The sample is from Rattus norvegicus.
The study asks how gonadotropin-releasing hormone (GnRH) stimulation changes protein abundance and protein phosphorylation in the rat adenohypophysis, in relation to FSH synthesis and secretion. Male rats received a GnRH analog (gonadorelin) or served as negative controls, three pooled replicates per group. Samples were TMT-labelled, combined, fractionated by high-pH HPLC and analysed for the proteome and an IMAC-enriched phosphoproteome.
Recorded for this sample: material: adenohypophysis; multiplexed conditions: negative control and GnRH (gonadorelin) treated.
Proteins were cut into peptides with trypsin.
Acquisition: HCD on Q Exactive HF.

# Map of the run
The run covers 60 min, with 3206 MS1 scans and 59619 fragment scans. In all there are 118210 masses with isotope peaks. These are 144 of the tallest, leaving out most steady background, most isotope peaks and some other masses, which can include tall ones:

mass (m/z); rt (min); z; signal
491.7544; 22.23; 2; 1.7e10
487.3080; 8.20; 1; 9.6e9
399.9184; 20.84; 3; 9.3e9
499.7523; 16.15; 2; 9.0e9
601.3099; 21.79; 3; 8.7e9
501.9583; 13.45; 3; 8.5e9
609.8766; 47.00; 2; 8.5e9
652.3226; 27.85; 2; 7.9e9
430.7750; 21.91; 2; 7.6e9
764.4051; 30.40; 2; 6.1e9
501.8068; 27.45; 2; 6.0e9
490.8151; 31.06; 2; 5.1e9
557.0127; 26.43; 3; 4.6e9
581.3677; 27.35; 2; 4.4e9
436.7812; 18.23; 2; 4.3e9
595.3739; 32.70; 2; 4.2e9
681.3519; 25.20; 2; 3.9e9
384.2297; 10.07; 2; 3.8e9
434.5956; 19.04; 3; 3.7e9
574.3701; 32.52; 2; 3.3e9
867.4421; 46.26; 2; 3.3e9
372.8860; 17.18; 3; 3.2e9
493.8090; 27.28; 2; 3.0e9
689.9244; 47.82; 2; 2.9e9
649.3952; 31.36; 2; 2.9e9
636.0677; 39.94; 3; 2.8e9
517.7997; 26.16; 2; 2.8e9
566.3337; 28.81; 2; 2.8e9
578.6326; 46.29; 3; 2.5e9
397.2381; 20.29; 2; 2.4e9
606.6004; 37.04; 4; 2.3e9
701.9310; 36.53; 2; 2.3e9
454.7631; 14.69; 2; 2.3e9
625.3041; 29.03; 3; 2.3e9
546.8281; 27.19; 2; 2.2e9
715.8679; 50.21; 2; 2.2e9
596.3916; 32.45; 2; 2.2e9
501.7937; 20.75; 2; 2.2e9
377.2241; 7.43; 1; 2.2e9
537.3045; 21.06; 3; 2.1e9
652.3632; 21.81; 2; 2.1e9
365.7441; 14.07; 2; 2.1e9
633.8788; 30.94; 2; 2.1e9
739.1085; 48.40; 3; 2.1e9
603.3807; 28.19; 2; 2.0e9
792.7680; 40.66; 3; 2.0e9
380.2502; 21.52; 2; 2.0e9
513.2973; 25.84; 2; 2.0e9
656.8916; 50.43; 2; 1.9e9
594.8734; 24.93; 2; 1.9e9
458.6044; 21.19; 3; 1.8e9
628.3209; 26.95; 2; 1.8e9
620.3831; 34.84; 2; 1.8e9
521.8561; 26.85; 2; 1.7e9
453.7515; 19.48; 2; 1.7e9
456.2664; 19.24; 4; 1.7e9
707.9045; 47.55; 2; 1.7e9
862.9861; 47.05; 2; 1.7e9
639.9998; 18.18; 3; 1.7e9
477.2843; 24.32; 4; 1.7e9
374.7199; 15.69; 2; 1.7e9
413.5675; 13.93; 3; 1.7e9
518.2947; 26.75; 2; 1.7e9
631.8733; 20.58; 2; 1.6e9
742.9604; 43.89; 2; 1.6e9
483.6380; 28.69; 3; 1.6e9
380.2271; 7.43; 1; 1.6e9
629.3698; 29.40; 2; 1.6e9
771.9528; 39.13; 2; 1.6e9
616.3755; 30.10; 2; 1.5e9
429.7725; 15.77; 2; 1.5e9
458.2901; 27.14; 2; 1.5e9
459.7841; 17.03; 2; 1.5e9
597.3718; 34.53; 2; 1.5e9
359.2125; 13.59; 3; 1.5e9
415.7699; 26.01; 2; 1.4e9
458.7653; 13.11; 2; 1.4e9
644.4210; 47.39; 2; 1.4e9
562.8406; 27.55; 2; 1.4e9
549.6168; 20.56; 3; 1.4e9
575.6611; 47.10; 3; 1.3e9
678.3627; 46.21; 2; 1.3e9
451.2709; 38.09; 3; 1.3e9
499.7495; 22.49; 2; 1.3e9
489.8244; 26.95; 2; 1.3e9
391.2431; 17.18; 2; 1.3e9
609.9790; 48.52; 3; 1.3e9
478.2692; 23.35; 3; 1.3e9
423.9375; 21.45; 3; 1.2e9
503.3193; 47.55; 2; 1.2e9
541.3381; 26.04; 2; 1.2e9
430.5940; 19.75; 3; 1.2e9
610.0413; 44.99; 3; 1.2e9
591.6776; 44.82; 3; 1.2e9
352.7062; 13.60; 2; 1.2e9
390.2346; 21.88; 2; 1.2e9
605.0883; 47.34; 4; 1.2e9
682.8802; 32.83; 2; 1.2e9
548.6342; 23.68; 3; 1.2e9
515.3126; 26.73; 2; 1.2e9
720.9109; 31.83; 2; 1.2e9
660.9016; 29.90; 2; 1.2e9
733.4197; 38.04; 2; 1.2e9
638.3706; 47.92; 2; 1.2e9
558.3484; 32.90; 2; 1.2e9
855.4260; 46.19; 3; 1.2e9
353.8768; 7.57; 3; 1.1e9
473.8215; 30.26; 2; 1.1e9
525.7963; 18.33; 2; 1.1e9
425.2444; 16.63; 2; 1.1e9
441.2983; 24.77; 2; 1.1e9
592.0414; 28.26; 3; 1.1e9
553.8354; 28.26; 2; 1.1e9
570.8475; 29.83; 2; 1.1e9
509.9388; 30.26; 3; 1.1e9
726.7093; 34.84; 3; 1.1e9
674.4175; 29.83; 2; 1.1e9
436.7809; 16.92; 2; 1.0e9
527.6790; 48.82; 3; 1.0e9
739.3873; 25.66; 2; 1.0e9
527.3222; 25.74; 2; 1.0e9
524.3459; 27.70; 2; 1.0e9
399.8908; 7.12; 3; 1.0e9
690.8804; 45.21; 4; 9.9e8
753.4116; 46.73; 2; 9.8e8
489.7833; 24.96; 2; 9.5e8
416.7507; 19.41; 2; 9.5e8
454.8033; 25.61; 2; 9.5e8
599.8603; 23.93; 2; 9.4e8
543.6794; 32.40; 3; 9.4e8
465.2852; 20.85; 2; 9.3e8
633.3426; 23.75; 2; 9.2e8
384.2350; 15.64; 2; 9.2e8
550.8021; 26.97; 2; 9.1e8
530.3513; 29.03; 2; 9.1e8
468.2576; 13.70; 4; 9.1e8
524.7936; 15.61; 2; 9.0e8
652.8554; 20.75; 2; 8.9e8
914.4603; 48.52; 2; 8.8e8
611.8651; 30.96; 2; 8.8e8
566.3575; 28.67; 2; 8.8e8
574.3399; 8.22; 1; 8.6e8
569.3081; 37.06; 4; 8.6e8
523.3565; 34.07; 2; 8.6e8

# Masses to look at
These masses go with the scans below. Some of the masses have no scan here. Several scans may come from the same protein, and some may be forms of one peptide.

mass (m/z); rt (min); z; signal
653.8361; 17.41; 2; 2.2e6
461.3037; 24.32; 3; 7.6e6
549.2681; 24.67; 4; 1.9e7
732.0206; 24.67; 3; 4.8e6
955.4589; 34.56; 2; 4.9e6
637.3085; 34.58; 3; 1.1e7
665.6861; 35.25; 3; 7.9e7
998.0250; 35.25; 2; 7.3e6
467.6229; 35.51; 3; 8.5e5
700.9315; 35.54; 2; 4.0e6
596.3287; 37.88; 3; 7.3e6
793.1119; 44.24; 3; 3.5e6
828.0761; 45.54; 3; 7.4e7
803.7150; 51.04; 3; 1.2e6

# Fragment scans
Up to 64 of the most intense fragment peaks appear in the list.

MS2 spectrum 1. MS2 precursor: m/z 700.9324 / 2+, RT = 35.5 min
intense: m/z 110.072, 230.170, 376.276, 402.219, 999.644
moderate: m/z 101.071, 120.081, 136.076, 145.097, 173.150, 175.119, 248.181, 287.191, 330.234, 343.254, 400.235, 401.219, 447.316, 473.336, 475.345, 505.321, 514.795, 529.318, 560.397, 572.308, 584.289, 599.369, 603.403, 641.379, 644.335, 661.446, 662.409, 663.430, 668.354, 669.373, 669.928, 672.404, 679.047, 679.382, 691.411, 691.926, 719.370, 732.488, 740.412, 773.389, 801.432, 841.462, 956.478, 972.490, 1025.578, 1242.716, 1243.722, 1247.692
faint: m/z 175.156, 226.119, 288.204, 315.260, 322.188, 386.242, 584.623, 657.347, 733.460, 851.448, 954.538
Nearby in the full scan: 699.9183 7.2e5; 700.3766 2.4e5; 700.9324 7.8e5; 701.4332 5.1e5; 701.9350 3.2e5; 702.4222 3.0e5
Peptide call: [TMT6plex]-GDPGLATIAK[TMT6plex]
Probability: 99%
Fragment assignments: 230.170 = intact tag | 287.191 = b1+ | 376.276 = y1+ | 402.219 = b2+ | 447.316 = y2+ | 560.397 = y3+ | 641.379 = a5+ | 661.446 = y4+ | 669.373 = b5+ | 691.926 = prec-H2O++ | 732.488 = y5+ | 740.412 = b6+ | 841.462 = b7+ | 954.538 = b8+ | 999.644 = y8+ | 1025.578 = b9+

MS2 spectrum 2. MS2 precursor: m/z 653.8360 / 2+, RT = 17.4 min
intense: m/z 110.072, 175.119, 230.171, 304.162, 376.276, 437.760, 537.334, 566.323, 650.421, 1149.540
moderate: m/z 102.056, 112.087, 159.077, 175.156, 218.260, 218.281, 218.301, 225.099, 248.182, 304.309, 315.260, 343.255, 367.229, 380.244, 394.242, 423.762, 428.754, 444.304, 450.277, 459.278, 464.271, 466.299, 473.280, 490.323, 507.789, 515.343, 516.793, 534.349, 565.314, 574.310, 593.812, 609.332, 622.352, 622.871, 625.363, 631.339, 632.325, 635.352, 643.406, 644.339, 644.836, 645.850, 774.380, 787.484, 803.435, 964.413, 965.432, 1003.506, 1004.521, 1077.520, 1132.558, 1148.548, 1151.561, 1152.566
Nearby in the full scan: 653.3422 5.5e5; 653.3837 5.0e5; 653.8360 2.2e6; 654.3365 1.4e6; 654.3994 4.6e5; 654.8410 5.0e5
Peptide call: [TMT6plex]-LTAQC[Carbamidomethyl]AEER
Probability: 99%
Fragment assignments: 102.056 = immonium E | 112.087 = immonium R-NH3 | 175.119 = y1+ | 230.171 = intact tag | 304.162 = y2+ | 315.260 = a1+ | 343.255 = b1+ | 444.304 = b2+ | 515.343 = b3+ | 643.406 = b4+ | 644.836 = prec-H2O++ | 803.435 = b5+ | 964.413 = y8+ | 1003.506 = b7+ | 1132.558 = b8+

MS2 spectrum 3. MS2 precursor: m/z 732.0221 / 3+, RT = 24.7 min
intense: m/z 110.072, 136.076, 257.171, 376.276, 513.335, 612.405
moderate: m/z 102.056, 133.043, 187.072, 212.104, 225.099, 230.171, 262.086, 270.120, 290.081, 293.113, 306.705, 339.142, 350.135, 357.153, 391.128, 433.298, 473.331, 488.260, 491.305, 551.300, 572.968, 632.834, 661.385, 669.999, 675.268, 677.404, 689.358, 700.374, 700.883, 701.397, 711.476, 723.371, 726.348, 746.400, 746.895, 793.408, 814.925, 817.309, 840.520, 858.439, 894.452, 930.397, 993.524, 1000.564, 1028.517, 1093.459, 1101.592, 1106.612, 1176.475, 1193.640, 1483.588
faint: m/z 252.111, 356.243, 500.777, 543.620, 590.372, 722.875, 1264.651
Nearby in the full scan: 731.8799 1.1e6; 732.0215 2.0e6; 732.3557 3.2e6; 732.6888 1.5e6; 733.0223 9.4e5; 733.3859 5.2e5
Peptide call: ADYESHNLYTC[Carbamidomethyl]EVVHK[TMT6plex]
Probability: 99%
Fragment assignments: 102.056 = immonium E | 110.072 = immonium H | 133.043 = immonium C(cam) | 136.076 = immonium Y | 187.072 = b2+ | 225.099 = internal-SH | 230.171 = intact tag | 252.111 = internal-HN | 257.171 = y2++ | 262.086 = internal-TC[Carbamidomethyl] | 290.081 = internal-C[Carbamidomethyl]E | 293.113 = internal-YE | 306.705 = y3++ | 339.142 = internal-SHN | 350.135 = b3+ | 356.243 = y4++ | 376.276 = y1+ | 391.128 = internal-TC[Carbamidomethyl]E | 500.777 = y6++ | 513.335 = y2+ | 551.300 = y7++ | 612.405 = y3+ | 632.834 = y8++ | 669.999 = y14+++ | 711.476 = y4+ | 726.348 = prec-NH3+++ | 746.400 = y10++ | 746.895 = y10++ 13C | 814.925 = y11++ | 817.309 = b7+ | 840.520 = y5+ | 858.439 = y12++ | 930.397 = b8+ | 1093.459 = b9+ | 1101.592 = y7+ | 1264.651 = y8+ | 1483.588 = b12+

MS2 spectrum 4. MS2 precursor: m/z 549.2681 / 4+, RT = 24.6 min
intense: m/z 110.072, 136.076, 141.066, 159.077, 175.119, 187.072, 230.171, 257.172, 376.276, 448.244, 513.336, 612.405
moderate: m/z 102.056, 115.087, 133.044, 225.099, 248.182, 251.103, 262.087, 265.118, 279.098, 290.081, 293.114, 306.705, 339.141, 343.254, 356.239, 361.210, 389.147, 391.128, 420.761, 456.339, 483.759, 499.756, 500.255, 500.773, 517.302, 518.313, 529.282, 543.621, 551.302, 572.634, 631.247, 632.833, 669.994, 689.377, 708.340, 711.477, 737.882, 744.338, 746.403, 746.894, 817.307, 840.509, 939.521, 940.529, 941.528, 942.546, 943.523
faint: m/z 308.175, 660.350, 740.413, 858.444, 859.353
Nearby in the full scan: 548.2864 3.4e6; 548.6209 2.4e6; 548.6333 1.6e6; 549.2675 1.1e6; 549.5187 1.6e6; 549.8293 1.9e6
The same neutral mass as scan 3, in a different charge state and at about the same time. Shared peaks include that scan's y4++, y5+, y6++, y7++, y8++, y10++, y12++ and y14+++.
Peptide call: ADYESHNLYTC[Carbamidomethyl]EVVHK[TMT6plex]
Probability: 99%
Fragment assignments: 102.056 = immonium E | 110.072 = immonium H | 133.044 = immonium C(cam) | 136.076 = immonium Y | 159.077 = a2+ | 187.072 = b2+ | 225.099 = internal-SH | 230.171 = intact tag | 251.103 = internal-DY-CO | 257.172 = y2++ | 262.087 = internal-TC[Carbamidomethyl] | 265.118 = internal-YT | 279.098 = internal-DY | 290.081 = internal-C[Carbamidomethyl]E | 293.114 = internal-YE | 306.705 = y3++ | 339.141 = internal-SHN | 356.239 = y4++ | 376.276 = y1+ | 389.147 = internal-C[Carbamidomethyl]EV | 391.128 = internal-TC[Carbamidomethyl]E | 420.761 = y5++ | 500.773 = y6++ | 513.336 = y2+ | 543.621 = y11+++ | 551.302 = y7++ | 572.634 = y12+++ | 612.405 = y3+ | 632.833 = y8++ | 669.994 = y14+++ | 689.377 = y9++ | 708.340 = y15+++ | 711.477 = y4+ | 737.882 = y10-NH3++ | 746.403 = y10++ | 817.307 = b7+ | 840.509 = y5+ | 858.444 = y12++

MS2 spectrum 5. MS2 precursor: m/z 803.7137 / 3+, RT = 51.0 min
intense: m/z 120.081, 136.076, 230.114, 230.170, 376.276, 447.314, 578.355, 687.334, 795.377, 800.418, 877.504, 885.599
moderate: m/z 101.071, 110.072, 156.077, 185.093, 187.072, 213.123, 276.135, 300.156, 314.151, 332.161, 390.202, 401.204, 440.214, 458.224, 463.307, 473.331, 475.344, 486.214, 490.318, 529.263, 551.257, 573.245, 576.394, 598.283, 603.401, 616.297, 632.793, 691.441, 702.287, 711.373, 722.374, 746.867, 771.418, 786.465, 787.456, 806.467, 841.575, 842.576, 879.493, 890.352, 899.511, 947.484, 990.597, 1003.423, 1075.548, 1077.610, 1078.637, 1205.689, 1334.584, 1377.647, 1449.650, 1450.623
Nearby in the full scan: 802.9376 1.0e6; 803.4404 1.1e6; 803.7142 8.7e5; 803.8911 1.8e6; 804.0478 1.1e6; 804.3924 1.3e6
Peptide call: [TMT6plex]-C[Carbamidomethyl]PEALFQPSFLGMESC[Carbamidomethyl]GIH
Probability: 99%
Fragment assignments: 101.071 = immonium Q | 110.072 = immonium H | 120.081 = immonium F | 156.077 = y1+ | 230.170 = intact tag | 314.151 = internal-PSF-H2O | 332.161 = internal-PSF | 390.202 = b1+ | 486.214 = y4+ | 573.245 = y5+ | 598.283 = b3-H2O+ | 616.297 = b3+ | 687.334 = b4+ | 702.287 = y6+ | 800.418 = b5+ | 890.352 = y8+ | 947.484 = b6+ | 1075.548 = b7+ | 1334.584 = y12+

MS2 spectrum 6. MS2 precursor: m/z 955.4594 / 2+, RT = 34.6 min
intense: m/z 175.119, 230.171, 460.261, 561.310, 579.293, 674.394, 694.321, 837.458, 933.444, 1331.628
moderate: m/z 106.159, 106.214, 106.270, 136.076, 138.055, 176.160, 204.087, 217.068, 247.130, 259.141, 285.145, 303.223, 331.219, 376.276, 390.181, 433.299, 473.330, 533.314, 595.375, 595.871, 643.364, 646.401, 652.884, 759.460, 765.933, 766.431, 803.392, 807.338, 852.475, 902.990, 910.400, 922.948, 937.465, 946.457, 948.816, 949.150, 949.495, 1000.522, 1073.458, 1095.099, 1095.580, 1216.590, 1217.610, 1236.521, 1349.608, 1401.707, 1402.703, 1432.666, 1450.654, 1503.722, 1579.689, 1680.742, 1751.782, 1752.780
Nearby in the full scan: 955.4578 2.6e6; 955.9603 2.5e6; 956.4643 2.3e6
Peptide call: [TMT6plex]-TETLYYTDDTAMTR
Probability: 99%
Fragment assignments: 136.076 = immonium Y | 175.119 = y1+ | 230.171 = intact tag | 259.141 = y2-NH3+ | 303.223 = a1+ | 331.219 = b1+ | 390.181 = y3-NH3+ | 460.261 = b2+ | 533.314 = a3+ | 561.310 = b3+ | 579.293 = y5+ | 646.401 = a4+ | 674.394 = b4+ | 694.321 = y6+ | 837.458 = b5+ | 910.400 = y8+ | 946.457 = prec-H2O++ | 1000.522 = b6+ | 1073.458 = y9+ | 1216.590 = b8+ | 1236.521 = y10+ | 1331.628 = b9+ | 1349.608 = y11+ | 1432.666 = b10+ | 1450.654 = y12+ | 1503.722 = b11+ | 1579.689 = y13+

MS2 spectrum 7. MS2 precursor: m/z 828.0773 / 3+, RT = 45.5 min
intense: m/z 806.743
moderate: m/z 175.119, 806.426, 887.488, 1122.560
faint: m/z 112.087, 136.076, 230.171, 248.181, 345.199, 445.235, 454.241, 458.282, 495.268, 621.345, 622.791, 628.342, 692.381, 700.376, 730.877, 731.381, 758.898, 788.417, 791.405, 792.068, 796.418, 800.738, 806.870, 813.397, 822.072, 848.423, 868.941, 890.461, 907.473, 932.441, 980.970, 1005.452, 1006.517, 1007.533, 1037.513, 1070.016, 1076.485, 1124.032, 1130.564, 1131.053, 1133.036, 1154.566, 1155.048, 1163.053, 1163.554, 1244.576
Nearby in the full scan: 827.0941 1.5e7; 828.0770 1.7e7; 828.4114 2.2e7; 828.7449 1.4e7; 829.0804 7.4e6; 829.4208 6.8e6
Peptide call: no confident match

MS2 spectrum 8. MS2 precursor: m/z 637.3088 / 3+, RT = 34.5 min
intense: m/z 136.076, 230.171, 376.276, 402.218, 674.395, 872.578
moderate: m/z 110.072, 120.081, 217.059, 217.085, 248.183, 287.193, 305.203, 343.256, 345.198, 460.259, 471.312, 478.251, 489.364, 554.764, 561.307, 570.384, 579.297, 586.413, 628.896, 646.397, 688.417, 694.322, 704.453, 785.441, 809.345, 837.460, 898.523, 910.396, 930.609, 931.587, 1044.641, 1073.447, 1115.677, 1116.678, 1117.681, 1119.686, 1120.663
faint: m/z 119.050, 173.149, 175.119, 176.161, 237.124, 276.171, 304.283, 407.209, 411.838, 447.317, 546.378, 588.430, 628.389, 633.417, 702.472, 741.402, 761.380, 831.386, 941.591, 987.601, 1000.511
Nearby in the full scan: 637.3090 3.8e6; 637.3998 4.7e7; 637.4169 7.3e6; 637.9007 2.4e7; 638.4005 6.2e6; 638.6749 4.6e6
Same neutral mass as scan 6, at another charge and at about the same time. Recurring here: scan 6's b4+, b5+, b6+, y1+, y5+, y6+, y8+ and y9+.
Peptide call: [TMT6plex]-TETLYYTDDTAMTR
Probability: 99%
Fragment assignments: 136.076 = immonium Y | 175.119 = y1+ | 230.171 = intact tag | 276.171 = y2+ | 407.209 = y3+ | 460.259 = b2+ | 478.251 = y4+ | 561.307 = b3+ | 579.297 = y5+ | 646.397 = a4+ | 674.395 = b4+ | 694.322 = y6+ | 809.345 = y7+ | 837.460 = b5+ | 910.396 = y8+ | 1000.511 = b6+ | 1073.447 = y9+

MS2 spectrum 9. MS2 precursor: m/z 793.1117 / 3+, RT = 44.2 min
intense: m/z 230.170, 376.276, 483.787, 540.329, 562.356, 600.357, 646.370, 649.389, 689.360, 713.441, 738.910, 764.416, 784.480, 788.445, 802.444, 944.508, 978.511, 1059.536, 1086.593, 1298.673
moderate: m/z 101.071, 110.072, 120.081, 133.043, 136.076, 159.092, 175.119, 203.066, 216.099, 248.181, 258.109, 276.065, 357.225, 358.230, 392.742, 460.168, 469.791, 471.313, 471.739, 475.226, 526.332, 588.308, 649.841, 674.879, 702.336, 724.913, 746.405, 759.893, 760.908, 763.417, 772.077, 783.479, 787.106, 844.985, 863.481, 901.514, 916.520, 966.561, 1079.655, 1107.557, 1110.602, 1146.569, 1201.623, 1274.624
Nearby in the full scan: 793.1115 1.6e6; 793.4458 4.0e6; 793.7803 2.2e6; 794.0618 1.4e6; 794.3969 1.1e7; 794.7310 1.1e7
Peptide call: [TMT6plex]-K[TMT6plex]SYELPDGQVITIGNER
Probability: 99%
Fragment assignments: 101.071 = immonium Q | 136.076 = immonium Y | 175.119 = y1+ | 230.170 = intact tag | 475.226 = y4+ | 483.787 = b4++ | 540.329 = b5++ | 588.308 = y5+ | 646.370 = b7++ | 649.841 = y12++ | 674.879 = b8++ | 689.360 = y6+ | 738.910 = b9++ | 787.106 = prec-H2O+++ | 788.445 = b10++ | 802.444 = y7+ | 844.985 = b11++ | 901.514 = y8+ | 966.561 = b4+ | 1079.655 = b5+ | 1086.593 = y10+ | 1201.623 = y11+ | 1298.673 = y12+

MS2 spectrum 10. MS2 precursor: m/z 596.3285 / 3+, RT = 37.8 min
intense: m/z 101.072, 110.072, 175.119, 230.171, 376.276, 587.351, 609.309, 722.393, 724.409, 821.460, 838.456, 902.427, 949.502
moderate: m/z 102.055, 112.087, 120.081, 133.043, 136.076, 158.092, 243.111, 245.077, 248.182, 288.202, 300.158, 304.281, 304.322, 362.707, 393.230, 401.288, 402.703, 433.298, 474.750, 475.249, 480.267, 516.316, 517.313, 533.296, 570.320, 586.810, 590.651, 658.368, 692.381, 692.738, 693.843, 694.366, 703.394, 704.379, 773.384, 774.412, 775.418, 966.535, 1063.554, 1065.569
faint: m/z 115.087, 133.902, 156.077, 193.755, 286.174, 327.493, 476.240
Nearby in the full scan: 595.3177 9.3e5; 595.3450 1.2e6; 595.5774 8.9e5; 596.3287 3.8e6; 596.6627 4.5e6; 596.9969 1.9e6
Peptide call: [TMT6plex]-YSELVQNHADLLR
Probability: 99%
Fragment assignments: 101.072 = immonium Q | 102.055 = immonium E | 110.072 = immonium H | 112.087 = immonium R-NH3 | 136.076 = immonium Y | 158.092 = y1-NH3+ | 175.119 = y1+ | 230.171 = intact tag | 288.202 = y2+ | 300.158 = internal-ADL | 362.707 = y6++ | 393.230 = b1+ | 401.288 = y3+ | 474.750 = y8-H2O++ | 475.249 = y8-NH3++ | 480.267 = b2+ | 516.316 = y4+ | 533.296 = y9++ | 570.320 = y5-NH3+ | 587.351 = y5+ | 590.651 = prec-NH3+++ | 609.309 = b3+ | 693.843 = b10++ | 704.379 = b4-H2O+ | 722.393 = b4+ | 724.409 = y6+ | 821.460 = b5+ | 838.456 = y7+ | 949.502 = b6+ | 1063.554 = b7+ | 1065.569 = y9+

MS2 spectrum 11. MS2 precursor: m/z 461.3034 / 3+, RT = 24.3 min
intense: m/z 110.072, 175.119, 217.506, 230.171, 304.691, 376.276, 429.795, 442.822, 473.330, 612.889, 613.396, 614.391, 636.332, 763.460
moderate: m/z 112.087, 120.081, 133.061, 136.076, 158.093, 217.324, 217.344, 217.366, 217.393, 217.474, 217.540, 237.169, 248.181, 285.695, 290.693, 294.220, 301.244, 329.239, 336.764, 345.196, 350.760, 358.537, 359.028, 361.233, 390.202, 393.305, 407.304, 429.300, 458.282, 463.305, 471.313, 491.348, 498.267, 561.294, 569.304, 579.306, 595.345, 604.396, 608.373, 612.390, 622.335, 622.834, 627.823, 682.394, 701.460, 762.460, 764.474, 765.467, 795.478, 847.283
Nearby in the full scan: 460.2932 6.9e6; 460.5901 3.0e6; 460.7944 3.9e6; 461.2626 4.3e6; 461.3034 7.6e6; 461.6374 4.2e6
Peptide call: [TMT6plex]-K[TMT6plex]IIAPPER
Probability: 99%
Fragment assignments: 112.087 = immonium R-NH3 | 158.093 = y1-NH3+ | 175.119 = y1+ | 230.171 = intact tag | 294.220 = b1++ | 350.760 = b2++ | 407.304 = b3++ | 442.822 = b4++ | 491.348 = b5++ | 498.267 = y4+ | 569.304 = y5+ | 604.396 = b7++ | 682.394 = y6+ | 795.478 = y7+

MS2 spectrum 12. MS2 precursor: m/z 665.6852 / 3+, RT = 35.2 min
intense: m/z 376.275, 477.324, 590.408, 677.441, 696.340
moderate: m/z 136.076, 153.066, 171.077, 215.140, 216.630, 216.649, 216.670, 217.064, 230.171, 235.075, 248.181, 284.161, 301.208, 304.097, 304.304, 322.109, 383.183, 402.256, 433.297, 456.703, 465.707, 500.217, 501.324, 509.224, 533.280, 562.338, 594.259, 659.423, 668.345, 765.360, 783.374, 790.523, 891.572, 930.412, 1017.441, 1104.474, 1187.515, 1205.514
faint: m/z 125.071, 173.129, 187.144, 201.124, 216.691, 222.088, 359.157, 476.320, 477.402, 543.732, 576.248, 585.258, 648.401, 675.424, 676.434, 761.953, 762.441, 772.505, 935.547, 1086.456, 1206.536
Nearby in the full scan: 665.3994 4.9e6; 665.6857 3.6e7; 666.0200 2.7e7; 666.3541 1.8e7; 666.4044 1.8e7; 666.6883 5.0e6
Peptide call: [TMT6plex]-DSTYSM[Oxidation]SSTLSLTK[TMT6plex]
Probability: 99%
Fragment assignments: 136.076 = immonium Y | 173.129 = internal-LS-CO | 187.144 = internal-TL-CO | 201.124 = internal-LS | 215.140 = internal-TL | 217.064 = internal-SM[Oxidation]-H2O | 230.171 = intact tag | 235.075 = internal-SM[Oxidation] | 304.097 = internal-SM[Oxidation]S-H2O | 322.109 = internal-SM[Oxidation]S | 376.275 = y1+ | 477.324 = y2+ | 533.280 = b3+ | 590.408 = y3+ | 668.345 = a4+ | 677.441 = y4+ | 696.340 = b4+ | 765.360 = b5-H2O+ | 783.374 = b5+ | 790.523 = y5+ | 891.572 = y6+ | 930.412 = b6+ | 1017.441 = b7+ | 1086.456 = b8-H2O+ | 1104.474 = b8+ | 1187.515 = b9-H2O+ | 1205.514 = b9+

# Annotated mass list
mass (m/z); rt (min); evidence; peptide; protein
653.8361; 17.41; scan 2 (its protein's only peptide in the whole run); [TMT6plex]-LTAQC[Carbamidomethyl]AEER; Bmpr2 (rests on one peptide)
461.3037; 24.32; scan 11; [TMT6plex]-K[TMT6plex]IIAPPER; Actg1 (or a close relative)
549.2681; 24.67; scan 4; ADYESHNLYTC[Carbamidomethyl]EVVHK[TMT6plex]; Ig kappa chain C region, B allele (P01835)
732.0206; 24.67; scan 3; ADYESHNLYTC[Carbamidomethyl]EVVHK[TMT6plex]; Ig kappa chain C region, B allele (P01835)
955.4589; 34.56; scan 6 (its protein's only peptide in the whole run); [TMT6plex]-TETLYYTDDTAMTR; Adprs (rests on one peptide)
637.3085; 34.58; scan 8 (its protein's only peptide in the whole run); [TMT6plex]-TETLYYTDDTAMTR; Adprs (rests on one peptide)
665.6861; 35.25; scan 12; [TMT6plex]-DSTYSM[Oxidation]SSTLSLTK[TMT6plex]; Ig kappa chain C region, B allele (P01835)
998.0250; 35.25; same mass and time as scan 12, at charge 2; [TMT6plex]-DSTYSM[Oxidation]SSTLSLTK[TMT6plex]; Ig kappa chain C region, B allele (P01835)
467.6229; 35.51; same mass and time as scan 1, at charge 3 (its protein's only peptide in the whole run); [TMT6plex]-GDPGLATIAK[TMT6plex]; Gabra1 (rests on one peptide)
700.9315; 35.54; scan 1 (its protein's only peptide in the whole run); [TMT6plex]-GDPGLATIAK[TMT6plex]; Gabra1 (rests on one peptide)
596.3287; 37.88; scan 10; [TMT6plex]-YSELVQNHADLLR; Hip1
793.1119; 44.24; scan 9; [TMT6plex]-K[TMT6plex]SYELPDGQVITIGNER; Actg1 (or a close relative)
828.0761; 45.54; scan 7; unknown; -
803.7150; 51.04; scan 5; [TMT6plex]-C[Carbamidomethyl]PEALFQPSFLGMESC[Carbamidomethyl]GIH; Actg1 (or a close relative)

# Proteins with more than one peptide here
- Scans 3, 4 and 12: 2 peptides of Ig kappa chain C region, B allele (P01835). These scans cover residues 62-91 of its 106 residues.
- Scans 5, 9 and 11: 3 peptides of Actin, cytoplasmic 2 (Actg1, P63259). These scans cover residues 238-254, 257-275 and 328-335 of its 375 residues. Each could also come from a close relative.